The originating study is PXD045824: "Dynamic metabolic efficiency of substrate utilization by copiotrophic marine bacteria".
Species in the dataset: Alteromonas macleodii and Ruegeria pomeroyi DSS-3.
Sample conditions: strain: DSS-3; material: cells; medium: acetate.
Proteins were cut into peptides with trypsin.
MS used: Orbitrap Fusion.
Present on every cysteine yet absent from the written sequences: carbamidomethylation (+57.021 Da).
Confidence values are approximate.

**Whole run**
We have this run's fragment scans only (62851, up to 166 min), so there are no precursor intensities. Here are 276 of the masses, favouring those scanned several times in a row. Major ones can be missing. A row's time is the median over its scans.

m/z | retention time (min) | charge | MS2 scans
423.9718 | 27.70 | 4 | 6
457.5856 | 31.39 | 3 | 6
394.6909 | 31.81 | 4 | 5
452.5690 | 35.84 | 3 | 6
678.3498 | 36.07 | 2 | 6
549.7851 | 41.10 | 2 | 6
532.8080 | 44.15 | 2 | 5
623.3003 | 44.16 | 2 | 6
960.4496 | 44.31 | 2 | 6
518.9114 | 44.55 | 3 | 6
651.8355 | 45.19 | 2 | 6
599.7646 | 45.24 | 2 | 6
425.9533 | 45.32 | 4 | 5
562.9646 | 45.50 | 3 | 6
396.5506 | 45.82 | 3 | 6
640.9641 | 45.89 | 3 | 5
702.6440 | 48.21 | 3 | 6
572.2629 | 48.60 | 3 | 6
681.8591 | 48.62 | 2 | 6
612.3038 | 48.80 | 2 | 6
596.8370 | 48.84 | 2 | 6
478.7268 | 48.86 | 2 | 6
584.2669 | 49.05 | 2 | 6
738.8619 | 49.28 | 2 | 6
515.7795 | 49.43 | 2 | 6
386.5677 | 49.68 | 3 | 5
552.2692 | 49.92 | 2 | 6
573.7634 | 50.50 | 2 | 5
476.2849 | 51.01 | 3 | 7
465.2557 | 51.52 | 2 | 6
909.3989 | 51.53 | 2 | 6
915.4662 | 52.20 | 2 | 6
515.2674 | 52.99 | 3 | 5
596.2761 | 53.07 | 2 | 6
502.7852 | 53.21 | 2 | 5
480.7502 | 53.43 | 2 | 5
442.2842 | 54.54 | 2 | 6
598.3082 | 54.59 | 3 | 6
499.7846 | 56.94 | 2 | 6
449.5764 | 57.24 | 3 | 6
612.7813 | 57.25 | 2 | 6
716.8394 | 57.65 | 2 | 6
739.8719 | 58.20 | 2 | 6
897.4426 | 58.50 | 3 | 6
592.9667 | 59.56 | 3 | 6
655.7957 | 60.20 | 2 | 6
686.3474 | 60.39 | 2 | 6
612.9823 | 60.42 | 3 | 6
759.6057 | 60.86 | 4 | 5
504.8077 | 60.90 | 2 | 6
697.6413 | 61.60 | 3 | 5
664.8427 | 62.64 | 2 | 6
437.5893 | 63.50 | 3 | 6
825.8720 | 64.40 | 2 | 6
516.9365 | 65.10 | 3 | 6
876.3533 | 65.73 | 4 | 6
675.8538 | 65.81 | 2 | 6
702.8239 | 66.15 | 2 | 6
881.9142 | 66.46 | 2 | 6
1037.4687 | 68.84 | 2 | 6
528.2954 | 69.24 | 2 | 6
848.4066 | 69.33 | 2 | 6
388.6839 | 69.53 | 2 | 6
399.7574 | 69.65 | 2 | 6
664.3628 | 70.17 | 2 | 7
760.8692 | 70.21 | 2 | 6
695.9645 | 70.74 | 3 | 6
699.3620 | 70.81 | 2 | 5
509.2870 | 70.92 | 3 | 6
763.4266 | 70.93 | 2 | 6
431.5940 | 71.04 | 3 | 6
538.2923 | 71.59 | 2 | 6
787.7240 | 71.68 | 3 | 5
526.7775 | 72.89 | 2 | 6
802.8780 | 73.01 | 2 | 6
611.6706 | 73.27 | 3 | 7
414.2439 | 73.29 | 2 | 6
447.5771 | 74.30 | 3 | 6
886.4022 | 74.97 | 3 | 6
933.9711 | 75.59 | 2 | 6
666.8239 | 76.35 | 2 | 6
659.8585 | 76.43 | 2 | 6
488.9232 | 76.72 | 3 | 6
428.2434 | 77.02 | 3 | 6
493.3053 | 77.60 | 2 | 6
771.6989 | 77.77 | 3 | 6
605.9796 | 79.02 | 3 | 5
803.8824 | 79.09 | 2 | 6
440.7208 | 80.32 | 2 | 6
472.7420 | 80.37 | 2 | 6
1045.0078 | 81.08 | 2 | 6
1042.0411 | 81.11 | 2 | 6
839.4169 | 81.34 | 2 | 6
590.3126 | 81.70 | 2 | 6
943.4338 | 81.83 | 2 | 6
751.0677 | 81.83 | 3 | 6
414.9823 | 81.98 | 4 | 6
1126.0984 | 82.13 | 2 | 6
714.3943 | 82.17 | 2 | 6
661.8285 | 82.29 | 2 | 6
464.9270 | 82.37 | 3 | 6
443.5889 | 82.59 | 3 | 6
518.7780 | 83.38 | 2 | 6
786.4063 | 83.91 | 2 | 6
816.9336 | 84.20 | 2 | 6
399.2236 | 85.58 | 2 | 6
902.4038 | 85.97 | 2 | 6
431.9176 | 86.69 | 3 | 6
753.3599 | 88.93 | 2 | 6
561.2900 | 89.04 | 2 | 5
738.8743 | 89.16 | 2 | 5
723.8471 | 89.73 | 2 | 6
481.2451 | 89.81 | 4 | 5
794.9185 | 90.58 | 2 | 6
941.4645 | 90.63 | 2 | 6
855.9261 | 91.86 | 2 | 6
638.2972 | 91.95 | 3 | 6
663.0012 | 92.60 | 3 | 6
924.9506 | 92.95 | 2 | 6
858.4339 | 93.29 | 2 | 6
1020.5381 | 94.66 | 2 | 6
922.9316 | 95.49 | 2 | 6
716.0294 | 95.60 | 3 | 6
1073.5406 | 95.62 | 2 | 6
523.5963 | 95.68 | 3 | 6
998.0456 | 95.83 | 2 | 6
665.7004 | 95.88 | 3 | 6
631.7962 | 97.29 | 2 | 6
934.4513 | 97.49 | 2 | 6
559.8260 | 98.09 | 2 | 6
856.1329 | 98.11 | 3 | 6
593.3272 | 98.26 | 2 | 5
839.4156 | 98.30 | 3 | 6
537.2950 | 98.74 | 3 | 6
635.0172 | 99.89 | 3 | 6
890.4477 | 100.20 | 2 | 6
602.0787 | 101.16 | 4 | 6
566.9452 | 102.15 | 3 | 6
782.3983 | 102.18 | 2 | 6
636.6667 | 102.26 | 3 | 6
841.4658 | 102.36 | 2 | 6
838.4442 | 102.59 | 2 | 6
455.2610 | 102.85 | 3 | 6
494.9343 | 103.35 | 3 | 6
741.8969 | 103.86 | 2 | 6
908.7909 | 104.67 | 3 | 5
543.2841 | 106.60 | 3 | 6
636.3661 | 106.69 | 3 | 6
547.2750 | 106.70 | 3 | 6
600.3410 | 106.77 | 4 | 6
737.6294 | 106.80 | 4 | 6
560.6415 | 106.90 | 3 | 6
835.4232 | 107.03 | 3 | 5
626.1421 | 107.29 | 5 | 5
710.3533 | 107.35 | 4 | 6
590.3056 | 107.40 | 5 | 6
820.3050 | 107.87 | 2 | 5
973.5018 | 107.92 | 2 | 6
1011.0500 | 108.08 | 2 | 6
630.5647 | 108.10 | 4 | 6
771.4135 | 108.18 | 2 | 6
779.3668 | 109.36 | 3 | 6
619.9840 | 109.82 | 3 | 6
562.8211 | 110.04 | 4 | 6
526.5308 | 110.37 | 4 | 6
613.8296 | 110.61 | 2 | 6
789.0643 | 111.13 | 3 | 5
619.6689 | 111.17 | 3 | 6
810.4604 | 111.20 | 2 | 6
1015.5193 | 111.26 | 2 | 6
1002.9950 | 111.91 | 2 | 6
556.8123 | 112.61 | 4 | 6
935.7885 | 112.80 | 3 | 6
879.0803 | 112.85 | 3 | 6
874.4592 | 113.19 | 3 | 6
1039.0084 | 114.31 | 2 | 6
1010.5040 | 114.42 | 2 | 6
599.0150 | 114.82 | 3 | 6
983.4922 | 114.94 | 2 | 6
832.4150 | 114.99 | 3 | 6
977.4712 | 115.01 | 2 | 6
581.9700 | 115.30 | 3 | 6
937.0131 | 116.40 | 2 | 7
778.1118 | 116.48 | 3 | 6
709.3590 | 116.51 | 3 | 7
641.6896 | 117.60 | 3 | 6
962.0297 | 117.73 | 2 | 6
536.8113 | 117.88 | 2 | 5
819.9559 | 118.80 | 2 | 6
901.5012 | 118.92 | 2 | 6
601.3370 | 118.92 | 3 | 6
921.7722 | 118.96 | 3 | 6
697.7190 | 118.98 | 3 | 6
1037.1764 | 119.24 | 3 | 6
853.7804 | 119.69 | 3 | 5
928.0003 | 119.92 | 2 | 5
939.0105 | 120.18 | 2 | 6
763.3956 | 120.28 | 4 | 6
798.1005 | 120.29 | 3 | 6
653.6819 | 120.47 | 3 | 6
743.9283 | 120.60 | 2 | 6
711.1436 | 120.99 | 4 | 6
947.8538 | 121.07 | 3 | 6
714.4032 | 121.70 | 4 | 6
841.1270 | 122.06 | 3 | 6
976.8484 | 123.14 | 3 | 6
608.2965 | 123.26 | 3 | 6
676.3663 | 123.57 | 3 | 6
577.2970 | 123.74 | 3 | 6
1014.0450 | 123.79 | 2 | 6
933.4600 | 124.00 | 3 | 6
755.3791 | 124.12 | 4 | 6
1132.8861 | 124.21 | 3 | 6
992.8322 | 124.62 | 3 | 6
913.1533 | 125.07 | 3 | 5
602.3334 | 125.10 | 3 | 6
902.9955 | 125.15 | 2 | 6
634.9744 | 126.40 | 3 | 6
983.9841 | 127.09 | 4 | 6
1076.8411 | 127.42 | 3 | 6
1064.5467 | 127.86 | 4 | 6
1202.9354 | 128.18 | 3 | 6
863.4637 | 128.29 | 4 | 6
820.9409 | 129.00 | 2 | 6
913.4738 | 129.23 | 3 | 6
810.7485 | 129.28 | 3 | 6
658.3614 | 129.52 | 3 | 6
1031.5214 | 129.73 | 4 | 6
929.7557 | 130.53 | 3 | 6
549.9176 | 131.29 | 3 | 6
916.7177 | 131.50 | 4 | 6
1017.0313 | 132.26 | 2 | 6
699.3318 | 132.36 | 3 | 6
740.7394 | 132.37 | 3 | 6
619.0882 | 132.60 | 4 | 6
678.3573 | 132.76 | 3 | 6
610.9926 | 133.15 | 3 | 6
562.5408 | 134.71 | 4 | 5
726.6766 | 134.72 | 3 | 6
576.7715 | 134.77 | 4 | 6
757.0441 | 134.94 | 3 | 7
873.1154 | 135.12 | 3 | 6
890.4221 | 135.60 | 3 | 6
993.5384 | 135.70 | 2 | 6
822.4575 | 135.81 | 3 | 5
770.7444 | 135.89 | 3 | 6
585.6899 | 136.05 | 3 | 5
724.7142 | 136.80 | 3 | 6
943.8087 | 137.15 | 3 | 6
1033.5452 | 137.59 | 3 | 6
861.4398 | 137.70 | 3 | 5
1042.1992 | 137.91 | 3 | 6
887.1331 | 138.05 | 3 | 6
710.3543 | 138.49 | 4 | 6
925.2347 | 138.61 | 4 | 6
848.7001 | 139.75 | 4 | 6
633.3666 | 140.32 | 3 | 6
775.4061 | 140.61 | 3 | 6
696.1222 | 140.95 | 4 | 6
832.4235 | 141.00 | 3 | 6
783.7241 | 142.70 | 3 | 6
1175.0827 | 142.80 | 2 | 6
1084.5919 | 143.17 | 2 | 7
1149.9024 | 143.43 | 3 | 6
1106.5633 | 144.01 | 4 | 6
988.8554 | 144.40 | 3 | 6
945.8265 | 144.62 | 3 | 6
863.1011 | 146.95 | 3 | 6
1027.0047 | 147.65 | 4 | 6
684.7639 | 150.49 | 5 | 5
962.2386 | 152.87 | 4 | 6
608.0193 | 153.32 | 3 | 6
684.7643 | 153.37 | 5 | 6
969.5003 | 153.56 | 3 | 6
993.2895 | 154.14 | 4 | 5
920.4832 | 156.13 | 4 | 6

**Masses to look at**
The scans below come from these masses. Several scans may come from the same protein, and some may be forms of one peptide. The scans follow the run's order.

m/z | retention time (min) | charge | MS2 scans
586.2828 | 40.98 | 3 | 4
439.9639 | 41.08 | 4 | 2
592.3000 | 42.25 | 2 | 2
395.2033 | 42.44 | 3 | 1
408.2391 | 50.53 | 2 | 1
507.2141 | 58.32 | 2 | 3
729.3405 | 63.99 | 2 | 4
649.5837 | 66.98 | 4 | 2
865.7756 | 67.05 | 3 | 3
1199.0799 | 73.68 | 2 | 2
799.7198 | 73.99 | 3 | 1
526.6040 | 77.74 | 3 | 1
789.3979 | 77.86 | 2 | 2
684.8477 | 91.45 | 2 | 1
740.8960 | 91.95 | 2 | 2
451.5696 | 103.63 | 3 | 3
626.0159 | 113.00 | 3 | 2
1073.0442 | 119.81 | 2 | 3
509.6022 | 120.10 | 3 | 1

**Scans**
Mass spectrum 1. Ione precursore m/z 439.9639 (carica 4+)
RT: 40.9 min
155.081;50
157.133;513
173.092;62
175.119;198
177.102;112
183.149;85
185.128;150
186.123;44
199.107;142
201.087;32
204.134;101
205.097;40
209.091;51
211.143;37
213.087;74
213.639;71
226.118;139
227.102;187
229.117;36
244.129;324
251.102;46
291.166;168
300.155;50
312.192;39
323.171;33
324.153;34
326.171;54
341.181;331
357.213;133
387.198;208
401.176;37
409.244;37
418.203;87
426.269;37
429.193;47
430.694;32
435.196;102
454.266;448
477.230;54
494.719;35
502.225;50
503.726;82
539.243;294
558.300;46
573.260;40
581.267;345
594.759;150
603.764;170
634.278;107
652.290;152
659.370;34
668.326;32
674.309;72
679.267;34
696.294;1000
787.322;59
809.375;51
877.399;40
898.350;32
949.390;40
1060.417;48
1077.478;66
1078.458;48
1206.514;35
Fragment ions: 186.123 [y2-H2O+] | 204.134 [y2+] | 226.118 [b2-H2O+] | 227.102 [b2-NH3+] | 244.129 [b2+] | 291.166 [y3+] | 323.171 [b3-H2O+] | 324.153 [b3-NH3+] | 326.171 [internal DPL] | 341.181 [b3+] | 401.176 [internal ERD] | 426.269 [a4+] | 430.694 [y8-NH3++] | 435.196 [y12+++] | 454.266 [b4+] | 477.230 [y5+] | 494.719 [y9-H2O++] | 503.726 [y9++] | 539.243 [y10++] | 594.759 [y11-H2O++] | 603.764 [y11++] | 652.290 [y12++] | 877.399 [y8+] | 1077.478 [y10+] | 1206.514 [y11+]
Candidate: KDPLPEAEERDGESGK
Estimated confidence: firm, 99%
Source protein: Ferredoxin (SPO1419, Q5LTJ5)
Probably mixed in: ALDYQDR, charge 2, m/z 440.71; its peaks: 175.119 [y1+] | 185.128 [b2+] | 300.155 [b3+] | 418.203 [y3+] | 581.267 [y4+] | 696.294 [y5+] | 809.375 [y6+]

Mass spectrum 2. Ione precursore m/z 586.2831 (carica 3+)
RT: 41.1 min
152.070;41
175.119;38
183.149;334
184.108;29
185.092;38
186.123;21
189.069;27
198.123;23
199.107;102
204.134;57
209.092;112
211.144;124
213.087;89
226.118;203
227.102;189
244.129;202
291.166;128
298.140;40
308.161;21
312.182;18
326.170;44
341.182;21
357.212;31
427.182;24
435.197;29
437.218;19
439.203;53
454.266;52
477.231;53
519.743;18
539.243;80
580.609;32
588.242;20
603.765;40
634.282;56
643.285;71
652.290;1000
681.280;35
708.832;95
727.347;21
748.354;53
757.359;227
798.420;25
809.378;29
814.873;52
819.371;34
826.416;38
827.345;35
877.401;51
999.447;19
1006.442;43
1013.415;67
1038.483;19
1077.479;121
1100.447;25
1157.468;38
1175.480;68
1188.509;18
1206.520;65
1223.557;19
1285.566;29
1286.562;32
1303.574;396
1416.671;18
The same neutral mass as scan 1, at another charge and at about the same time. Shared peaks include that scan's y3+, y5+, y8+, y10+, y10++, y11+, y11++ and y12++.
Fragment ions: 183.149 [internal PL-CO] | 185.092 [internal DP-CO] | 186.123 [y2-H2O+] | 204.134 [y2+] | 211.144 [internal PL] | 213.087 [internal DP] | 226.118 [b2-H2O+] | 227.102 [b2-NH3+] | 244.129 [b2+] | 291.166 [y3+] | 298.140 [internal PEA] | 326.170 [internal DPL] | 341.182 [b3+] | 427.182 [internal PEAE] | 439.203 [y8++] | 454.266 [b4+] | 477.231 [y5+] | 539.243 [y10++] | 580.609 [parent-NH3+++] | 603.765 [y11++] | 643.285 [y12-H2O++] | 652.290 [y12++] | 708.832 [y13++] | 748.354 [y7+] | 757.359 [y14++] | 814.873 [y15++] | 877.401 [y8+] | 1006.442 [y9+] | 1077.479 [y10+] | 1188.509 [y11-H2O+] | 1206.520 [y11+] | 1285.566 [y12-H2O+] | 1286.562 [y12-H2O+ isotope] | 1303.574 [y12+] | 1416.671 [y13+]
Candidate: KDPLPEAEERDGESGK
Estimated confidence: firm, 99%
Source protein: Ferredoxin (SPO1419, Q5LTJ5)

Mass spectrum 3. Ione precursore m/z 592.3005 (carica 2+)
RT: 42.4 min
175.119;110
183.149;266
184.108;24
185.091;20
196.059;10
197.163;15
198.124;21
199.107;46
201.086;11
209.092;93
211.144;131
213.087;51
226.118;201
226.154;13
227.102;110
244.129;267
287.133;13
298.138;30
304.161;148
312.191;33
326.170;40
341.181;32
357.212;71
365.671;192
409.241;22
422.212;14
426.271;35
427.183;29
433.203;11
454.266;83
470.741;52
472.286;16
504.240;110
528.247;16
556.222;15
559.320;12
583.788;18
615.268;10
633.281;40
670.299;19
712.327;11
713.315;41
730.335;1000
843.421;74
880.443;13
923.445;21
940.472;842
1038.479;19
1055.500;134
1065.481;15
Against scan 1, the neutral mass is about 573.24 Da lighter. Recurring here: that scan's b2+, b3+ and b4+. Shifted by that mass, divided by the ion's charge: that scan's y8+ to 304.161 (y2+ here), y10+ to 504.240 (y4+ here), y11+ to 633.281 (y5+ here), y12++ to 365.671 (y6++ here).
Fragment ions: 175.119 [y1+] | 183.149 [internal PL-CO] | 185.091 [internal DP-CO] | 201.086 [internal EA] | 211.144 [internal PL] | 213.087 [internal DP] | 226.118 [b2-H2O+] | 227.102 [b2-NH3+] | 244.129 [b2+] | 287.133 [y2-NH3+] | 298.138 [internal PEA] | 304.161 [y2+] | 326.170 [internal DPL] | 341.181 [b3+] | 365.671 [y6++] | 422.212 [y7++] | 426.271 [a4+] | 427.183 [internal PEAE] | 433.203 [y3+] | 454.266 [b4+] | 470.741 [y8++] | 504.240 [y4+] | 556.222 [internal PEAEE] | 583.788 [parent-NH3++] | 615.268 [y5-H2O+] | 633.281 [y5+] | 712.327 [y6-H2O+] | 713.315 [y6-NH3+] | 730.335 [y6+] | 843.421 [y7+] | 880.443 [b8+] | 923.445 [y8-NH3+] | 940.472 [y8+] | 1038.479 [y9-NH3+] | 1055.500 [y9+]
Candidate: KDPLPEAEER
Estimated confidence: firm, 99%
Source protein: Ferredoxin (SPO1419, Q5LTJ5)

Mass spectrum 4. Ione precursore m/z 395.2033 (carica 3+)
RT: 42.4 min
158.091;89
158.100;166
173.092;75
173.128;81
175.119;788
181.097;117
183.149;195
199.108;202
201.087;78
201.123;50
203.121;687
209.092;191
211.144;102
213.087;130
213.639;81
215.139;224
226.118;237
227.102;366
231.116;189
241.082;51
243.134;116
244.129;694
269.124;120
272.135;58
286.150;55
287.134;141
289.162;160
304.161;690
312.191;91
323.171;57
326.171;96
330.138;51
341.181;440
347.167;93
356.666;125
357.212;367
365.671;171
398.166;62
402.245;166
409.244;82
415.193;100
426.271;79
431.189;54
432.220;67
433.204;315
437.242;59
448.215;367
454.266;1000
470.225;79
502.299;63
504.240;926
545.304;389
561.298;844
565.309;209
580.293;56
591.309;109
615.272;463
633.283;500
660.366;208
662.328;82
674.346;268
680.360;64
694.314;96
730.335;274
Same neutral mass as scan 3, at another charge and at about the same time. The peaks in common include that scan's b4+, y1+, y2+, y3+, y4+, y5+, y6+ and y6++.
Fragment ions: 158.091 [y1-NH3+] | 173.092 [internal EA-CO] | 175.119 [y1+] | 183.149 [internal PL-CO] | 201.087 [internal EA] | 211.144 [internal PL] | 213.087 [internal DP] | 226.118 [b2-H2O+] | 227.102 [b2-NH3+] | 244.129 [b2+] | 286.150 [y2-H2O+] | 287.134 [y2-NH3+] | 304.161 [y2+] | 323.171 [b3-H2O+] | 326.171 [internal DPL] | 341.181 [b3+] | 356.666 [y6-H2O++] | 365.671 [y6++] | 415.193 [y3-H2O+] | 426.271 [a4+] | 433.204 [y3+] | 437.242 [b4-NH3+] | 454.266 [b4+] | 504.240 [y4+] | 615.272 [y5-H2O+] | 633.283 [y5+] | 680.360 [b6+] | 730.335 [y6+]
Candidate: KDPLPEAEER
Estimated confidence: firm, 99%
Source protein: Ferredoxin (SPO1419, Q5LTJ5)

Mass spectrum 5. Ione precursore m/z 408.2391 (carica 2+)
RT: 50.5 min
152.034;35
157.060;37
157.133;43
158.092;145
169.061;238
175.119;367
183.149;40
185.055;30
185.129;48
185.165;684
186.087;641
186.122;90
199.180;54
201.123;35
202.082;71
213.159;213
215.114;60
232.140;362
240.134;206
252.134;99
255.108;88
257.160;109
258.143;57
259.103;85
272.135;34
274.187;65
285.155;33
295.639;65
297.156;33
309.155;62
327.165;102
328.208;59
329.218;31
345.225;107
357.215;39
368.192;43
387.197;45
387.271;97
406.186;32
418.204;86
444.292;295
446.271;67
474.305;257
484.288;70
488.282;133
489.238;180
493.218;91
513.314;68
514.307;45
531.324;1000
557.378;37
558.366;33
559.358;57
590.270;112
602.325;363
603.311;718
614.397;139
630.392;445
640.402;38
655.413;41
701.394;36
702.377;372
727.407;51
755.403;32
Fragment ions: 158.092 [a2+] | 169.061 [b2-NH3+] | 175.119 [y1+] | 186.087 [b2+] | 240.134 [internal GSL-H2O] | 257.160 [a3+] | 258.143 [internal GSL] | 274.187 [y2+] | 285.155 [b3+] | 357.215 [internal VGSL] | 387.271 [y3+] | 474.305 [y4+] | 513.314 [y5-H2O+] | 531.324 [y5+] | 630.392 [y6+] | 727.407 [y7-NH3+]
Candidate: ANVGSLVR
Estimated confidence: firm, 99%
Source protein: LysM domain protein (SPO2336, Q5LQZ6)
Probably mixed in: LVLAADGR, charge 2, m/z 407.74; its peaks: 213.159 [b2+] | 232.140 [y2+] | 418.204 [y4+] | 489.238 [y5+] | 602.325 [y6+] | 701.394 [y7+]

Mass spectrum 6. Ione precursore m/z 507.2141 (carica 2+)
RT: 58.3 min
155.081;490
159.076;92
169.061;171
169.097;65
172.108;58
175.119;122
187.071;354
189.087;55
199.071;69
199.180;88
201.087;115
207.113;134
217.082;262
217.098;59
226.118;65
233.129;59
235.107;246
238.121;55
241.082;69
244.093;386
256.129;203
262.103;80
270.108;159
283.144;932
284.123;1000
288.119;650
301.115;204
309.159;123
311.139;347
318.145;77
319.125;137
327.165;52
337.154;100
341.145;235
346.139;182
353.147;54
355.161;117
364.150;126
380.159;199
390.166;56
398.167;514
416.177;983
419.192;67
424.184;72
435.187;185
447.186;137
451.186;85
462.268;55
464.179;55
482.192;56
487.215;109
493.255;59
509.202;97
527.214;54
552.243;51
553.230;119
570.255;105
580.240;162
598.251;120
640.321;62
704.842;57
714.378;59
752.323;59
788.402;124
Fragment ions: 226.118 [internal APG] | 244.093 [y3-H2O+] | 262.103 [y3+] | 270.108 [internal SEA-H2O] | 283.144 [a2+] | 284.123 [internal PGE] | 288.119 [internal SEA] | 301.115 [y4-H2O+] | 311.139 [b2+] | 319.125 [y4+] | 341.145 [internal PGEG] | 346.139 [internal FSE-H2O] | 355.161 [internal EAPG] | 364.150 [internal FSE] | 380.159 [b3-H2O+] | 398.167 [b3+] | 416.177 [y5+] | 435.187 [internal FSEA] | 487.215 [y6+] | 509.202 [b4-H2O+] | 527.214 [b4+] | 570.255 [a5+] | 580.240 [b5-H2O+] | 598.251 [b5+] | 752.323 [b7+]
Candidate: YFSEAPGEGG
Estimated confidence: firm, 99%
Source protein: Ferredoxin (SPO1419, Q5LTJ5)

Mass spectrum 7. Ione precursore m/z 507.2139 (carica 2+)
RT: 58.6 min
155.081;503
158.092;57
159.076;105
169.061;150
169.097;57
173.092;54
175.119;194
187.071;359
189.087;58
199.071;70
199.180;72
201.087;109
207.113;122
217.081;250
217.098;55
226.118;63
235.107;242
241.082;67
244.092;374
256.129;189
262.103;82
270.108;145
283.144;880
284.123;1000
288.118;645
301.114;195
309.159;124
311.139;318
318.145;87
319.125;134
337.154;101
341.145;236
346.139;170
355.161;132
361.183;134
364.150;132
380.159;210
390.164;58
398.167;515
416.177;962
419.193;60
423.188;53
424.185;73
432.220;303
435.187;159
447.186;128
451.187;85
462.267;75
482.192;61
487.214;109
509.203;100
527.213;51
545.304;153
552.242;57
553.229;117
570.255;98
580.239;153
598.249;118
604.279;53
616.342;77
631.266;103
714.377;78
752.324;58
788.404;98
Same precursor as scan 6 and at about the same time. The peaks in common include that scan's b3+, b4+, b5+, b7+, y3+, y4+, y5+ and y6+.
Fragment ions: 226.118 [internal APG] | 244.092 [y3-H2O+] | 262.103 [y3+] | 270.108 [internal SEA-H2O] | 283.144 [a2+] | 284.123 [internal PGE] | 288.118 [internal SEA] | 301.114 [y4-H2O+] | 311.139 [b2+] | 319.125 [y4+] | 341.145 [internal PGEG] | 346.139 [internal FSE-H2O] | 355.161 [internal EAPG] | 364.150 [internal FSE] | 380.159 [b3-H2O+] | 398.167 [b3+] | 416.177 [y5+] | 435.187 [internal FSEA] | 487.214 [y6+] | 509.203 [b4-H2O+] | 527.213 [b4+] | 570.255 [a5+] | 580.239 [b5-H2O+] | 598.249 [b5+] | 752.324 [b7+]
Candidate: YFSEAPGEGG
Estimated confidence: firm, 99%
Source protein: Ferredoxin (SPO1419, Q5LTJ5)
Probably mixed in: ESREEIGTALAGER, charge 3, m/z 506.59; its peaks: 175.119 [y1+] | 217.081 [b2+] | 361.183 [y3+] | 432.220 [y4+] | 545.304 [y5+] | 616.342 [y6+] | 631.266 [b5+]

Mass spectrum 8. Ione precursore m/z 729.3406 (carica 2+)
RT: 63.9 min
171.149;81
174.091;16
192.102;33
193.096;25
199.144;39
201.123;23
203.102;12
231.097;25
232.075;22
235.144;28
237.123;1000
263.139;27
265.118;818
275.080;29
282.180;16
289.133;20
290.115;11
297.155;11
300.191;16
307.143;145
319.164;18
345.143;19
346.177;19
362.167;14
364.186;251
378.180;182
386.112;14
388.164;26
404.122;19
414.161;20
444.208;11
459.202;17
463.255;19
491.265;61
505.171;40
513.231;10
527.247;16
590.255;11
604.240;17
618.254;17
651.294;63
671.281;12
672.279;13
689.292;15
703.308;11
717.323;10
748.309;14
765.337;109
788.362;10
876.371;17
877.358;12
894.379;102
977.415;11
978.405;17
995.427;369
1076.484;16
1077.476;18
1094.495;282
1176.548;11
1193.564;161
Fragment ions: 171.149 [internal VV-CO] | 199.144 [internal VV] | 201.123 [internal VT] | 203.102 [internal TE-CO] | 231.097 [internal TE] | 232.075 [internal AC] | 235.144 [internal YV-CO] | 237.123 [a2+] | 263.139 [internal YV] | 265.118 [b2+] | 275.080 [internal NC] | 282.180 [internal VVT-H2O] | 289.133 [y2-H2O+] | 290.115 [y2-NH3+] | 300.191 [internal VVT] | 307.143 [y2+] | 345.143 [internal TEN] | 346.177 [b3-H2O+] | 364.186 [b3+] | 378.180 [y3+] | 386.112 [internal ENC-H2O] | 388.164 [internal NCI] | 404.122 [internal ENC] | 444.208 [internal VTEN] | 459.202 [internal NCIA] | 463.255 [b4+] | 491.265 [y4+] | 505.171 [internal TENC] | 651.294 [y5+] | 748.309 [y6-NH3+] | 765.337 [y6+] | 876.371 [y7-H2O+] | 877.358 [y7-NH3+] | 894.379 [y7+] | 977.415 [y8-H2O+] | 978.405 [y8-NH3+] | 995.427 [y8+] | 1076.484 [y9-H2O+] | 1077.476 [y9-NH3+] | 1094.495 [y9+] | 1176.548 [y10-NH3+] | 1193.564 [y10+]
Candidate: TYVVTENCIACK
Estimated confidence: firm, 99%
Source protein: Ferredoxin (SPO1419, Q5LTJ5)

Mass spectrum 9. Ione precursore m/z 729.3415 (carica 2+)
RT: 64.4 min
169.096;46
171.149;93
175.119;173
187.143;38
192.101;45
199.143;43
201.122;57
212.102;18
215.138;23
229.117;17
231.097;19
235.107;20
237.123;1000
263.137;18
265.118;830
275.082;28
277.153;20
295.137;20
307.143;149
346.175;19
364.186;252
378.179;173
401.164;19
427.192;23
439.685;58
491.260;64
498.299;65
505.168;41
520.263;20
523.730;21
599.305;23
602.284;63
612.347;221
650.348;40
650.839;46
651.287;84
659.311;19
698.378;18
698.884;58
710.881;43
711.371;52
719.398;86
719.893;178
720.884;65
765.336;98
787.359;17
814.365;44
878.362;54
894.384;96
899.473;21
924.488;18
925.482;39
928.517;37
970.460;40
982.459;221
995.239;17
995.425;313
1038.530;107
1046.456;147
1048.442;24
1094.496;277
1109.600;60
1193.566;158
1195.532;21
Same precursor as scan 8. The peaks in common include scan 8's y2+, y3+, y4+, y6+, y7+, y8+, y9+ and y10+.
Fragment ions: 171.149 [internal VV-CO] | 199.143 [internal VV] | 201.122 [internal VT] | 231.097 [internal TE] | 237.123 [a2+] | 263.137 [internal YV] | 265.118 [b2+] | 275.082 [internal NC] | 307.143 [y2+] | 346.175 [b3-H2O+] | 364.186 [b3+] | 378.179 [y3+] | 491.260 [y4+] | 505.168 [internal TENC] | 765.336 [y6+] | 894.384 [y7+] | 995.425 [y8+] | 1094.496 [y9+] | 1193.566 [y10+]
Candidate: TYVVTENCIACK
Estimated confidence: firm, 99%
Source protein: Ferredoxin (SPO1419, Q5LTJ5)

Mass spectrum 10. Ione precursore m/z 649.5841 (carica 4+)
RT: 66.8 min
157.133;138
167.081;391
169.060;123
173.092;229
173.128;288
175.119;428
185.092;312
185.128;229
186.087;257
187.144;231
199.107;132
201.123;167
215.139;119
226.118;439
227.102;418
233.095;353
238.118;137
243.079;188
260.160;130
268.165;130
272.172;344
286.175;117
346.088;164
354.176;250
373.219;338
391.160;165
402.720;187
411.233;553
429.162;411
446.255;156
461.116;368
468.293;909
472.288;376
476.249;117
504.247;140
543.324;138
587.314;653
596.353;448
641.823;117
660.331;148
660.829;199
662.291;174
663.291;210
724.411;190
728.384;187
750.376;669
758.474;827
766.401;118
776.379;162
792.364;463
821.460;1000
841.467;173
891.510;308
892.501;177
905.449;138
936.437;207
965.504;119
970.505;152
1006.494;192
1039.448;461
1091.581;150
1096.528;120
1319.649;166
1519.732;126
Fragment ions: 173.092 [a2+] | 175.119 [y1+] | 354.176 [internal PQQ] | 402.720 [y7-NH3++] | 411.233 [y7++] | 429.162 [internal PESD] | 468.293 [y4+] | 587.314 [y11-H2O++] | 596.353 [y5+] | 724.411 [y6+] | 821.460 [y7+] | 892.501 [b8+] | 1091.581 [b10+] | 1519.732 [b14+]
Candidate: EAPEVLRPAQPESDPSAPQQPPVR
Estimated confidence: good, 90%
Source protein: LysM domain protein (SPO2336, Q5LQZ6)

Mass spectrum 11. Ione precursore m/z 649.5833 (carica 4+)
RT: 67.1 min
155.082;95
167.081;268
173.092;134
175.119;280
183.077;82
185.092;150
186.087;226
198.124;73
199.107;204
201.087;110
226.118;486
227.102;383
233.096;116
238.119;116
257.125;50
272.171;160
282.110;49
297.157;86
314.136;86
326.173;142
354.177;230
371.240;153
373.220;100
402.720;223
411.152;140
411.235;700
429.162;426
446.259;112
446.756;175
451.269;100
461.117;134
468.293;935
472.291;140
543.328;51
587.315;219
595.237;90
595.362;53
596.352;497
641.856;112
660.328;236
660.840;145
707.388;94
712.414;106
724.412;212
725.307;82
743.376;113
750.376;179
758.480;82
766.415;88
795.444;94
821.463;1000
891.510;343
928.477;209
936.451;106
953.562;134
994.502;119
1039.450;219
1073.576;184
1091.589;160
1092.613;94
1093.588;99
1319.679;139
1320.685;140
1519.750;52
The same precursor as scan 10 and at about the same time. The peaks in common include that scan's b10+, b14+, y1+, y4+, y5+, y6+, y7+ and y7++.
Fragment ions: 167.081 [internal PS-H2O] | 173.092 [a2+] | 175.119 [y1+] | 183.077 [b2-H2O+] | 185.092 [internal PS] | 198.124 [internal QP-CO] | 199.107 [internal PE-CO] | 201.087 [b2+] | 226.118 [internal QP] | 227.102 [internal PE] | 257.125 [internal QQ] | 297.157 [internal PAQ] | 314.136 [internal PES] | 326.173 [internal PEV] | 354.177 [internal PQQ] | 371.240 [y3+] | 402.720 [y7-NH3++] | 411.235 [y7++] | 429.162 [internal PESD] | 451.269 [y4-NH3+] | 468.293 [y4+] | 596.352 [y5+] | 707.388 [y6-NH3+] | 724.412 [y6+] | 795.444 [b7+] | 821.463 [y7+] | 936.451 [b18++] | 1073.576 [b10-H2O+] | 1091.589 [b10+] | 1519.750 [b14+]
Candidate: EAPEVLRPAQPESDPSAPQQPPVR
Estimated confidence: good, 90%
Source protein: LysM domain protein (SPO2336, Q5LQZ6)

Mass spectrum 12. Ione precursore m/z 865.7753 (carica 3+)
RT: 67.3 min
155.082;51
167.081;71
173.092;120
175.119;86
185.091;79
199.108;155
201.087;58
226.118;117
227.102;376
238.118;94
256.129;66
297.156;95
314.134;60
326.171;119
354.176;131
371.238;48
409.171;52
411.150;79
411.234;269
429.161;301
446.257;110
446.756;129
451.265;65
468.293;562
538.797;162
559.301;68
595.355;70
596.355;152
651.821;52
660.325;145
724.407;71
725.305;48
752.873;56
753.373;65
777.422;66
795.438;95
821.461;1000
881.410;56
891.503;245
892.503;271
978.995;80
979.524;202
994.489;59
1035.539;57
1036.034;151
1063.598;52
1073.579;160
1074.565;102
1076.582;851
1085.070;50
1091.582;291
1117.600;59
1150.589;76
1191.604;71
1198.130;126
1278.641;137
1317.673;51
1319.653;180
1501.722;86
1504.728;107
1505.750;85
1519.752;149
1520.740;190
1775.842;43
Same neutral mass as scan 11, in a different charge state and at about the same time. Shared peaks include that scan's b14+, y1+, y3+, y4+, y5+, y6+, y7+ and y7++.
Fragment ions: 167.081 [internal PS-H2O] | 173.092 [a2+] | 175.119 [y1+] | 185.091 [internal PS] | 199.108 [internal PE-CO] | 201.087 [b2+] | 226.118 [internal QP] | 227.102 [internal PE] | 238.118 [internal PSA-H2O] | 256.129 [internal PSA] | 297.156 [internal PAQ] | 314.134 [internal PES] | 326.171 [internal PEV] | 354.176 [internal PQQ] | 371.238 [y3+] | 409.171 [b4-H2O+] | 411.234 [y7++] | 429.161 [internal PESD] | 451.265 [y4-NH3+] | 468.293 [y4+] | 538.797 [y10++] | 595.355 [internal PEVLR] | 596.355 [y5+] | 724.407 [y6+] | 752.873 [y14++] | 753.373 [y14++ isotope] | 777.422 [b7-H2O+] | 795.438 [b7+] | 821.461 [y7+] | 978.995 [y18++] | 979.524 [y9+] | 1035.539 [y19++] | 1073.579 [b10-H2O+] | 1074.565 [b10-NH3+] | 1076.582 [y10+] | 1085.070 [y20++] | 1091.582 [b10+] | 1191.604 [y11+] | 1198.130 [y22++] | 1278.641 [y12+] | 1317.673 [b12+] | 1501.722 [b14-H2O+] | 1504.728 [y14+] | 1519.752 [b14+]
Candidate: EAPEVLRPAQPESDPSAPQQPPVR
Estimated confidence: firm, 99%
Source protein: LysM domain protein (SPO2336, Q5LQZ6)

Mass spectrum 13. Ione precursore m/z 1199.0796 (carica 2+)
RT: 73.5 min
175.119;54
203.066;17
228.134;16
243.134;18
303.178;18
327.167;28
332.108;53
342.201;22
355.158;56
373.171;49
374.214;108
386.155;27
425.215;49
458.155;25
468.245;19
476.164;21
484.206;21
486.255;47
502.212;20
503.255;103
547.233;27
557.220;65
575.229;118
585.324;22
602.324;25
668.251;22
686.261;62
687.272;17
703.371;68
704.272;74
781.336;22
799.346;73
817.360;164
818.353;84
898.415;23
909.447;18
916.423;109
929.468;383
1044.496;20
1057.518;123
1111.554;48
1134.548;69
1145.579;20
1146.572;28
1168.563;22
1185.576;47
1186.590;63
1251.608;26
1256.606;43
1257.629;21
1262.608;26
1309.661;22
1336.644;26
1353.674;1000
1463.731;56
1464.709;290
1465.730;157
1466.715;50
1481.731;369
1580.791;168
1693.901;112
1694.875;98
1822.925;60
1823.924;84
Fragment ions: 175.119 [y1+] | 203.066 [b2+] | 228.134 [internal VQ] | 243.134 [internal EL] | 303.178 [y2+] | 332.108 [b3+] | 342.201 [internal VEL] | 355.158 [internal QPE] | 373.171 [internal ESGV] | 374.214 [y3+] | 425.215 [internal QPAQ] | 458.155 [b5-H2O+] | 476.164 [b5+] | 503.255 [y4+] | 547.233 [a6+] | 557.220 [b6-H2O+] | 575.229 [b6+] | 602.324 [y5+] | 686.261 [b7-H2O+] | 703.371 [y6+] | 704.272 [b7+] | 799.346 [b8-H2O+] | 817.360 [b8+] | 898.415 [b9-H2O+] | 916.423 [b9+] | 929.468 [y8+] | 1057.518 [y9+] | 1168.563 [y10-NH3+] | 1185.576 [y10+] | 1336.644 [y12-NH3+] | 1353.674 [y12+] | 1463.731 [y13-H2O+] | 1464.709 [y13-NH3+] | 1481.731 [y13+] | 1580.791 [y14+] | 1822.925 [y16+] | 1823.924 [y16+ isotope]
Candidate: SDESGVELVQPAQQPETVEAQR
Estimated confidence: firm, 99%
Source protein: LysM domain protein (SPO2336, Q5LQZ6)

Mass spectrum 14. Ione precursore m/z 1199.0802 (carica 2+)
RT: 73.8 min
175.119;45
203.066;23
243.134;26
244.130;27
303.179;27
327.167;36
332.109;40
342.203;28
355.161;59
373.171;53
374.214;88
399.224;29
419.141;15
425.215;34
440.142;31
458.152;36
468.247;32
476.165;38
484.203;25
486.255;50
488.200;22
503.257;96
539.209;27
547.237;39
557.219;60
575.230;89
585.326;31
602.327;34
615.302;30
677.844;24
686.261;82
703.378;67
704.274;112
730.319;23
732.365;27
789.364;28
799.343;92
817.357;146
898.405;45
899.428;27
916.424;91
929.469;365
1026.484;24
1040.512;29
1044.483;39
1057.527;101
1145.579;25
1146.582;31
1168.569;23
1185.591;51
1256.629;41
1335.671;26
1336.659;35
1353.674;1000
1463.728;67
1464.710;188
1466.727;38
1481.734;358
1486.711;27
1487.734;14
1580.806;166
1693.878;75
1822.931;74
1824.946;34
The same precursor as scan 13 and at about the same time. Shared peaks include scan 13's y6+, y8+, y9+, y10+, y12+, y13+, y14+ and y16+.
Fragment ions: 175.119 [y1+] | 203.066 [b2+] | 243.134 [internal EL] | 244.130 [internal SGV] | 303.179 [y2+] | 332.109 [b3+] | 342.203 [internal VEL] | 355.161 [internal QPE] | 373.171 [internal ESGV] | 374.214 [y3+] | 399.224 [internal GVEL] | 419.141 [b4+] | 425.215 [internal QPAQ] | 458.152 [b5-H2O+] | 476.165 [b5+] | 503.257 [y4+] | 547.237 [a6+] | 557.219 [b6-H2O+] | 575.230 [b6+] | 602.327 [y5+] | 686.261 [b7-H2O+] | 703.378 [y6+] | 704.274 [b7+] | 732.365 [y13-H2O++] | 789.364 [a8+] | 799.343 [b8-H2O+] | 817.357 [b8+] | 916.424 [b9+] | 929.469 [y8+] | 1044.483 [b10+] | 1057.527 [y9+] | 1168.569 [y10-NH3+] | 1185.591 [y10+] | 1256.629 [y11+] | 1335.671 [y12-H2O+] | 1336.659 [y12-NH3+] | 1353.674 [y12+] | 1463.728 [y13-H2O+] | 1464.710 [y13-NH3+] | 1481.734 [y13+] | 1580.806 [y14+] | 1693.878 [y15+] | 1822.931 [y16+]
Candidate: SDESGVELVQPAQQPETVEAQR
Estimated confidence: firm, 99%
Source protein: LysM domain protein (SPO2336, Q5LQZ6)

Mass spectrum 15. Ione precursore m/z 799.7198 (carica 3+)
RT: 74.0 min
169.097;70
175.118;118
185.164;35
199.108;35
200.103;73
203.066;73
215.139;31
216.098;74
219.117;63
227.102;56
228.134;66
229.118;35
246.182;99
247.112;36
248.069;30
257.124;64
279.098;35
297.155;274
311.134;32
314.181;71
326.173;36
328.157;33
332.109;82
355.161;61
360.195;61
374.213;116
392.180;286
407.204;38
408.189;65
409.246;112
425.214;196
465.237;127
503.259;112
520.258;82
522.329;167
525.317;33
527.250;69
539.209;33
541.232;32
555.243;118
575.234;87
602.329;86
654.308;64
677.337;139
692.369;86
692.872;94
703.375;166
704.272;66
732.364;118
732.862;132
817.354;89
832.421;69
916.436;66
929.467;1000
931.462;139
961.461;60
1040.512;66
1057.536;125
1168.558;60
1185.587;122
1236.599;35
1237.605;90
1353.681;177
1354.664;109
Same neutral mass as scan 13, in a different charge state and at about the same time. The peaks in common include that scan's y3+, y4+, y5+, y6+, y8+, y9+, y10+ and y12+.
Fragment ions: 169.097 [internal PA] | 175.118 [y1+] | 199.108 [internal PE-CO] | 200.103 [internal AQ] | 203.066 [b2+] | 227.102 [internal PE] | 228.134 [internal VQ] | 229.118 [internal VE] | 257.124 [internal QQ] | 297.155 [internal QPA] | 332.109 [b3+] | 355.161 [internal QPE] | 374.213 [y3+] | 425.214 [internal QPAQ] | 465.237 [y8++] | 503.259 [y4+] | 520.258 [y9-H2O++] | 575.234 [b6+] | 602.329 [y5+] | 677.337 [y12++] | 703.375 [y6+] | 704.272 [b7+] | 732.364 [y13-H2O++] | 732.862 [y13-NH3++] | 817.354 [b8+] | 832.421 [y7+] | 916.436 [b9+] | 929.467 [y8+] | 1040.512 [y9-NH3+] | 1057.536 [y9+] | 1168.558 [y10-NH3+] | 1185.587 [y10+] | 1353.681 [y12+]
Candidate: SDESGVELVQPAQQPETVEAQR
Estimated confidence: firm, 99%
Source protein: LysM domain protein (SPO2336, Q5LQZ6)

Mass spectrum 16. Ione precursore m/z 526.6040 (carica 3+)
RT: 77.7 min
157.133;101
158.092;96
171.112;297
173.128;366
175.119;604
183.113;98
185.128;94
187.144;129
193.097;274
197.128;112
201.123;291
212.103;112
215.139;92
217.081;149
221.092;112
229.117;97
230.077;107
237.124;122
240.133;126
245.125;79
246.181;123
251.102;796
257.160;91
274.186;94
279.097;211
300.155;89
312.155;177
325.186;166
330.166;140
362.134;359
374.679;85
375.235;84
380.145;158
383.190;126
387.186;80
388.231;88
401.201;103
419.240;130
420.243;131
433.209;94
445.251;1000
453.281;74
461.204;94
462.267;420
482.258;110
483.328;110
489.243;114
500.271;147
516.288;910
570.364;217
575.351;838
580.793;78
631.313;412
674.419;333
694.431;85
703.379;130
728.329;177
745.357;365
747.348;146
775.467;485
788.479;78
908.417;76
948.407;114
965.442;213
Fragment ions: 158.092 [y1-NH3+] | 171.112 [b2+] | 175.119 [y1+] | 257.160 [y2-NH3+] | 274.186 [y2+] | 300.155 [internal ALD] | 312.155 [internal LDT-H2O] | 330.166 [internal LDT] | 387.186 [internal DTIG] | 388.231 [y3+] | 401.201 [internal ALDT] | 445.251 [y4+] | 482.258 [b5-H2O+] | 500.271 [b5+] | 516.288 [y5+] | 631.313 [y6+] | 728.329 [y7-NH3+] | 745.357 [y7+] | 908.417 [y8+] | 948.407 [y9-NH3+] | 965.442 [y9+]
Candidate: VALDTIGYNDAGNVR
Estimated confidence: firm, 99%
Source protein: LysM domain protein (SPO2336, Q5LQZ6)

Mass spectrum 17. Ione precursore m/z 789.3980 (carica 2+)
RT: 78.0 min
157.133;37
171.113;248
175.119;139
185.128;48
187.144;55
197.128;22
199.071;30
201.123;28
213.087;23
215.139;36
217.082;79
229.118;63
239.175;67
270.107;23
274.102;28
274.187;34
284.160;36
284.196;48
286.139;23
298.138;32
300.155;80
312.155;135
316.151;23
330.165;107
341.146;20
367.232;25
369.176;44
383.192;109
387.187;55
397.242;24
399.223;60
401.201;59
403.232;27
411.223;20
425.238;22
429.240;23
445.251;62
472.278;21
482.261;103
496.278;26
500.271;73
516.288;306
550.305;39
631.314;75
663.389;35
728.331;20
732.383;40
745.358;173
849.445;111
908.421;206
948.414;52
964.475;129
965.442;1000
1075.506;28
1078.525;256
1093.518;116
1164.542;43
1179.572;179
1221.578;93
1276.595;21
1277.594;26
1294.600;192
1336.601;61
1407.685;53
The same neutral mass as scan 16, at another charge and at about the same time. The peaks in common include that scan's y1+, y2+, y4+, y5+, y6+, y7+, y8+ and y9+.
Fragment ions: 157.133 [internal AL-CO] | 171.113 [b2+] | 175.119 [y1+] | 185.128 [internal AL] | 187.144 [internal TI-CO] | 197.128 [internal TI-H2O] | 199.071 [internal DT-H2O] | 201.123 [internal LD-CO] | 215.139 [internal TI] | 217.082 [internal DT] | 229.118 [internal LD] | 274.187 [y2+] | 284.196 [b3+] | 300.155 [internal ALD] | 312.155 [internal LDT-H2O] | 330.165 [internal LDT] | 387.187 [internal DTIG] | 399.223 [b4+] | 401.201 [internal ALDT] | 445.251 [y4+] | 472.278 [a5+] | 482.261 [b5-H2O+] | 500.271 [b5+] | 516.288 [y5+] | 631.314 [y6+] | 728.331 [y7-NH3+] | 745.358 [y7+] | 908.421 [y8+] | 948.414 [y9-NH3+] | 965.442 [y9+] | 1078.525 [y10+] | 1179.572 [y11+] | 1276.595 [y12-H2O+] | 1277.594 [y12-H2O+ isotope] | 1294.600 [y12+] | 1407.685 [y13+]
Candidate: VALDTIGYNDAGNVR
Estimated confidence: firm, 99%
Source protein: LysM domain protein (SPO2336, Q5LQZ6)
Probably mixed in: AATDGAEDGELFVER, charge 2, m/z 790.36; its peaks: 403.232 [y3+] | 849.445 [y7+] | 964.475 [y8+] | 1093.518 [y9+] | 1221.578 [y11+] | 1336.601 [y12+]

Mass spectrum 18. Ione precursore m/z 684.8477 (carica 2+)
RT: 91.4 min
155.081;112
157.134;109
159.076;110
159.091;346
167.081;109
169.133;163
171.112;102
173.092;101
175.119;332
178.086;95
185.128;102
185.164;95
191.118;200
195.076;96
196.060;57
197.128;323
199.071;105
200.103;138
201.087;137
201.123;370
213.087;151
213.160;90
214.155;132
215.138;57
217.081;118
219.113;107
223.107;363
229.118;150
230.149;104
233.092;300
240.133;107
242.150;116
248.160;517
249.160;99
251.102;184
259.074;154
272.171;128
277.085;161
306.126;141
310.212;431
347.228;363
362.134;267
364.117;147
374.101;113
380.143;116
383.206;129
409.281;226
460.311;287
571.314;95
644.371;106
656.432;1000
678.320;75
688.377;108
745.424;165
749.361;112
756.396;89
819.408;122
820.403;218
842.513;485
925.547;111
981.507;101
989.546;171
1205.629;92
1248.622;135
Fragment ions: 159.091 [imm(W)] | 223.107 [a2+] | 230.149 [y2-H2O+] | 233.092 [b2-H2O+] | 248.160 [y2+] | 251.102 [b2+] | 310.212 [internal PVI] | 347.228 [y3+] | 362.134 [b3-H2O+] | 364.117 [internal SEM[+15.9949]] | 380.143 [b3+] | 383.206 [internal WPV] | 409.281 [internal PVIV] | 460.311 [y4+] | 656.432 [y6+] | 842.513 [y7+] | 925.547 [y8-CH4SO+] | 989.546 [y8+] | 1205.629 [y10+]
Candidate: YSEM[+15.9949]WPVIVTK
Estimated confidence: firm, 99%
Source protein: Ferredoxin (SPO1419, Q5LTJ5)

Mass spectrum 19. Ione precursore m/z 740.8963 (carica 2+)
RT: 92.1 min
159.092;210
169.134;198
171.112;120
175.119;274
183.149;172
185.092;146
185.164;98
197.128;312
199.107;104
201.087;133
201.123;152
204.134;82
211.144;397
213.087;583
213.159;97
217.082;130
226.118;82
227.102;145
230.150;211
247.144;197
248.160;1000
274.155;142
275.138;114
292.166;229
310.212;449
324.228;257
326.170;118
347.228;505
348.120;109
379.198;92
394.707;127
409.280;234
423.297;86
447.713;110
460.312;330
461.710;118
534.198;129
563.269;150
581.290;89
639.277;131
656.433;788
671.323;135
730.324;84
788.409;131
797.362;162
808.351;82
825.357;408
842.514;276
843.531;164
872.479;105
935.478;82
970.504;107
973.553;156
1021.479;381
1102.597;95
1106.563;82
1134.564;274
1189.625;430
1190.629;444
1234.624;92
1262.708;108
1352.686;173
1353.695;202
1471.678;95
Relative to scan 18, this peptide measures about 112.10 Da heavier. The peaks in common include scan 18's y2+, y3+, y4+, y6+ and y7+.
Fragment ions: 159.092 [imm(W)] | 169.134 [internal PV-CO] | 185.164 [internal VI-CO] | 197.128 [internal PV] | 201.123 [internal VT] | 213.159 [internal VI] | 217.082 [internal SE] | 230.150 [y2-H2O+] | 248.160 [y2+] | 274.155 [b2-H2O+] | 275.138 [b2-NH3+] | 292.166 [b2+] | 310.212 [internal PVI] | 347.228 [y3+] | 348.120 [internal SEM] | 379.198 [b3+] | 409.280 [internal PVIV] | 460.312 [y4+] | 461.710 [b7++] | 534.198 [internal SEMW] | 639.277 [b5+] | 656.433 [y6+] | 797.362 [a6+] | 825.357 [b6+] | 842.514 [y7+] | 973.553 [y8+] | 1021.479 [b8+] | 1102.597 [y9+] | 1106.563 [a9+] | 1134.564 [b9+] | 1189.625 [y10+] | 1190.629 [y10+ isotope] | 1352.686 [y11+] | 1353.695 [y11+ isotope]
Candidate: KYSEMWPVIVTK
Estimated confidence: firm, 99%
Source protein: Ferredoxin (SPO1419, Q5LTJ5)

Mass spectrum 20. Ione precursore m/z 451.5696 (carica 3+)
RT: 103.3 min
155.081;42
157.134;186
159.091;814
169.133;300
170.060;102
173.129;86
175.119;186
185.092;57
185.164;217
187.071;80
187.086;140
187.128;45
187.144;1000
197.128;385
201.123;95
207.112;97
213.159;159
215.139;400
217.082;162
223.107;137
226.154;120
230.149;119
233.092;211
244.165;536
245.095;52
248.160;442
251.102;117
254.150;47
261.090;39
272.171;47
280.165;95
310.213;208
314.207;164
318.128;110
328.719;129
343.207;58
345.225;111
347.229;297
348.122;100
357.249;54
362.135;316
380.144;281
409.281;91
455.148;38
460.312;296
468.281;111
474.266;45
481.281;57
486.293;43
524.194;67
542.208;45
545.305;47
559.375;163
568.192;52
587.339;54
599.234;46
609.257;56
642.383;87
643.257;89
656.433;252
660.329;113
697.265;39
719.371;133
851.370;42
Relative to scan 18, the neutral mass is about 15.99 Da lighter. Shared peaks include that scan's b2+, b3+, y2+, y3+, y4+ and y6+.
Fragment ions: 159.091 [imm(W)] | 223.107 [a2+] | 230.149 [y2-H2O+] | 233.092 [b2-H2O+] | 248.160 [y2+] | 251.102 [b2+] | 310.213 [internal PVI] | 314.207 [internal IVT] | 328.719 [y6++] | 347.229 [y3+] | 348.122 [internal SEM] | 362.135 [b3-H2O+] | 380.144 [b3+] | 409.281 [internal PVIV] | 460.312 [y4+] | 559.375 [y5+] | 656.433 [y6+] | 697.265 [b5+]
Candidate: YSEMWPVIVTK
Estimated confidence: firm, 99%
Source protein: Ferredoxin (SPO1419, Q5LTJ5)

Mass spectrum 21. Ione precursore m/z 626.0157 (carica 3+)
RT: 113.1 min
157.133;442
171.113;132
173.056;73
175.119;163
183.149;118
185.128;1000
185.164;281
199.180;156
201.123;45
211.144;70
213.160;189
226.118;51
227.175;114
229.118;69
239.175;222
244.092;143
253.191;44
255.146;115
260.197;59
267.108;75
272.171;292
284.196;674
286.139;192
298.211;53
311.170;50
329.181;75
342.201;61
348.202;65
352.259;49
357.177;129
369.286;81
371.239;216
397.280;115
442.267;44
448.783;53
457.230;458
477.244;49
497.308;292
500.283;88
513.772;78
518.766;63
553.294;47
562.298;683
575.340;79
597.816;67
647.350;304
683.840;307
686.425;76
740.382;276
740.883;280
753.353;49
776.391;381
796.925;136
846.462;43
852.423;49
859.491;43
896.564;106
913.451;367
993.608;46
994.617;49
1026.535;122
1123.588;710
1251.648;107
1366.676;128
Fragment ions: 157.133 [a2+] | 171.113 [internal AV] | 173.056 [internal DG] | 175.119 [y1+] | 183.149 [internal PL-CO] | 185.128 [b2+] | 185.164 [internal VL-CO] | 199.180 [internal LL-CO] | 201.123 [internal LD-CO] | 211.144 [internal PL] | 213.160 [internal VL] | 226.118 [internal GAP] | 227.175 [internal LL] | 229.118 [internal LD] | 244.092 [internal DGA] | 255.146 [y2-NH3+] | 267.108 [internal HE] | 272.171 [y2+] | 284.196 [b3+] | 286.139 [internal LDG] | 342.201 [internal LLD] | 348.202 [internal PLH] | 357.177 [internal LDGA] | 369.286 [a4+] | 371.239 [y3+] | 397.280 [b4+] | 457.230 [y7++] | 477.244 [internal PLHE] | 500.283 [y4+] | 513.772 [y8++] | 553.294 [y9-H2O++] | 562.298 [y9++] | 597.816 [y10++] | 647.350 [y5+] | 683.840 [y12++] | 740.382 [y13++] | 740.883 [y13++ isotope] | 753.353 [internal PLHEFE] | 776.391 [y6+] | 796.925 [y14++] | 846.462 [y15++] | 913.451 [y7+] | 1026.535 [y8+] | 1123.588 [y9+] | 1251.648 [y11+] | 1366.676 [y12+]
Candidate: IAVLLDGAPLHEFEVPR
Estimated confidence: firm, 99%
Source protein: LysM domain protein (SPO2336, Q5LQZ6)

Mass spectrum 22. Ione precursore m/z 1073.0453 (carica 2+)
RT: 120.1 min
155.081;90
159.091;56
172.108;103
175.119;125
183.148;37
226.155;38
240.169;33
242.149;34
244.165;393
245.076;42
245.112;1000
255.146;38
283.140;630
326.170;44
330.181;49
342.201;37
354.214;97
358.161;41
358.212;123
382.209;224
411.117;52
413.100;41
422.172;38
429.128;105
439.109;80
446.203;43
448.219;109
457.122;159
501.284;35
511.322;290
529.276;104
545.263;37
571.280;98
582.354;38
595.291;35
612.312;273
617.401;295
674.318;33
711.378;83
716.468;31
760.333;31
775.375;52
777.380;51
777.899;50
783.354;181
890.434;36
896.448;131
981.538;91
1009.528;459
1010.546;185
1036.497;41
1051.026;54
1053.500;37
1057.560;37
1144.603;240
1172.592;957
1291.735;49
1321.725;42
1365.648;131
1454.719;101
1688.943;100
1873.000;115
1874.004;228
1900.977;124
Fragment ions: 245.112 [y2+] | 283.140 [internal PGQ] | 326.170 [y3-H2O+] | 342.201 [internal DLI] | 382.209 [internal PGQV] | 446.203 [internal YPGQ] | 529.276 [internal PGQVF] | 571.280 [b5+] | 783.354 [b7+] | 896.448 [b8+] | 981.538 [a9+] | 1009.528 [b9+] | 1172.592 [b10+] | 1454.719 [b13+] | 1900.977 [b17+]
Candidate: DAIRDPDLIYPGQVFTVPE
Estimated confidence: good, 90%
Source protein: LysM domain protein (SPO2336, Q5LQZ6)

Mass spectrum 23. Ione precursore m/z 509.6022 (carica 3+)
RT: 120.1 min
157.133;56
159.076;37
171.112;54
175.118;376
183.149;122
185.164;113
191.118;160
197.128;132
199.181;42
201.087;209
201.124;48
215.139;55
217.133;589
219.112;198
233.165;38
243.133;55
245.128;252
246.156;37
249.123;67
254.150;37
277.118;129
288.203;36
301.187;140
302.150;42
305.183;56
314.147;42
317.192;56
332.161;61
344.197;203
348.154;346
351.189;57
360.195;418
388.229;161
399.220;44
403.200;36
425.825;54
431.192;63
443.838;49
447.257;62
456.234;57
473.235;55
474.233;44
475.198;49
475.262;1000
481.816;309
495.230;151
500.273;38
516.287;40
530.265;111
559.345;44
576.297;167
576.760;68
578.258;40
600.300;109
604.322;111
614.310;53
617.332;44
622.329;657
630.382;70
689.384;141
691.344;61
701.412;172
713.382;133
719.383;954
Fragment ions: 159.076 [internal SA] | 175.118 [y1+] | 191.118 [a2+] | 197.128 [internal VP] | 201.087 [internal AE] | 201.124 [internal TV] | 215.139 [internal LT] | 217.133 [internal PF-CO] | 219.112 [b2+] | 245.128 [internal PF] | 246.156 [y2+] | 249.123 [internal EF-CO] | 277.118 [internal EF] | 314.147 [internal PFS-H2O] | 317.192 [y3+] | 332.161 [internal PFS] | 344.197 [internal VPF] | 348.154 [b3+] | 351.189 [y7-H2O++] | 360.195 [y7++] | 388.229 [y4+] | 403.200 [internal PFSA] | 474.233 [internal PFSAA] | 475.262 [y5+] | 604.322 [y6-H2O+] | 622.329 [y6+] | 691.344 [b6-H2O+] | 719.383 [y7+]
Candidate: FAEFLTVPFSAAAR
Estimated confidence: firm, 99%
Source protein: LysM domain protein (SPO2336, Q5LQZ6)

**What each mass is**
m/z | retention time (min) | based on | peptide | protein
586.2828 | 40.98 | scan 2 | KDPLPEAEERDGESGK | Ferredoxin (Q5LTJ5)
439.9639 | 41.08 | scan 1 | KDPLPEAEERDGESGK | Ferredoxin (Q5LTJ5)
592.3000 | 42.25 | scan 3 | KDPLPEAEER | Ferredoxin (Q5LTJ5)
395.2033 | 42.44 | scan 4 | KDPLPEAEER | Ferredoxin (Q5LTJ5)
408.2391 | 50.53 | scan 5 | ANVGSLVR | LysM domain protein (Q5LQZ6)
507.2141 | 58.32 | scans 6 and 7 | YFSEAPGEGG | Ferredoxin (Q5LTJ5)
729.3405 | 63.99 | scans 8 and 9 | TYVVTENCIACK | Ferredoxin (Q5LTJ5)
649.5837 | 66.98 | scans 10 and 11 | EAPEVLRPAQPESDPSAPQQPPVR | LysM domain protein (Q5LQZ6)
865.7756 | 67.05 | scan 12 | EAPEVLRPAQPESDPSAPQQPPVR | LysM domain protein (Q5LQZ6)
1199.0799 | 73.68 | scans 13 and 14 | SDESGVELVQPAQQPETVEAQR | LysM domain protein (Q5LQZ6)
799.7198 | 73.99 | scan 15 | SDESGVELVQPAQQPETVEAQR | LysM domain protein (Q5LQZ6)
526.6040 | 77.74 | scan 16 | VALDTIGYNDAGNVR | LysM domain protein (Q5LQZ6)
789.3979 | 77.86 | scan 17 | VALDTIGYNDAGNVR | LysM domain protein (Q5LQZ6)
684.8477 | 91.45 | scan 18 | YSEM[+15.9949]WPVIVTK | Ferredoxin (Q5LTJ5)
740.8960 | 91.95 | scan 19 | KYSEMWPVIVTK | Ferredoxin (Q5LTJ5)
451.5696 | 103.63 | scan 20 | YSEMWPVIVTK | Ferredoxin (Q5LTJ5)
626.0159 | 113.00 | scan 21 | IAVLLDGAPLHEFEVPR | LysM domain protein (Q5LQZ6)
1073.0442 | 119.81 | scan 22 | DAIRDPDLIYPGQVFTVPE | LysM domain protein (Q5LQZ6)
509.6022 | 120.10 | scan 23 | FAEFLTVPFSAAAR | LysM domain protein (Q5LQZ6)

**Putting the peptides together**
- Scans 1, 2, 3, 4, 6, 7, 8, 9, 18, 19 and 20: 6 peptides of Ferredoxin (SPO1419, Q5LTJ5). These scans cover residues 2-13, 72-99 and 103-112 of its 112 residues.
- Scans 5, 10, 11, 12, 13, 14, 15, 16, 17, 21, 22 and 23: 7 peptides of LysM domain protein (SPO2336, Q5LQZ6). These scans cover residues 158-174, 178-191, 375-411, 416-423, 478-501 and 534-552 of its 552 residues.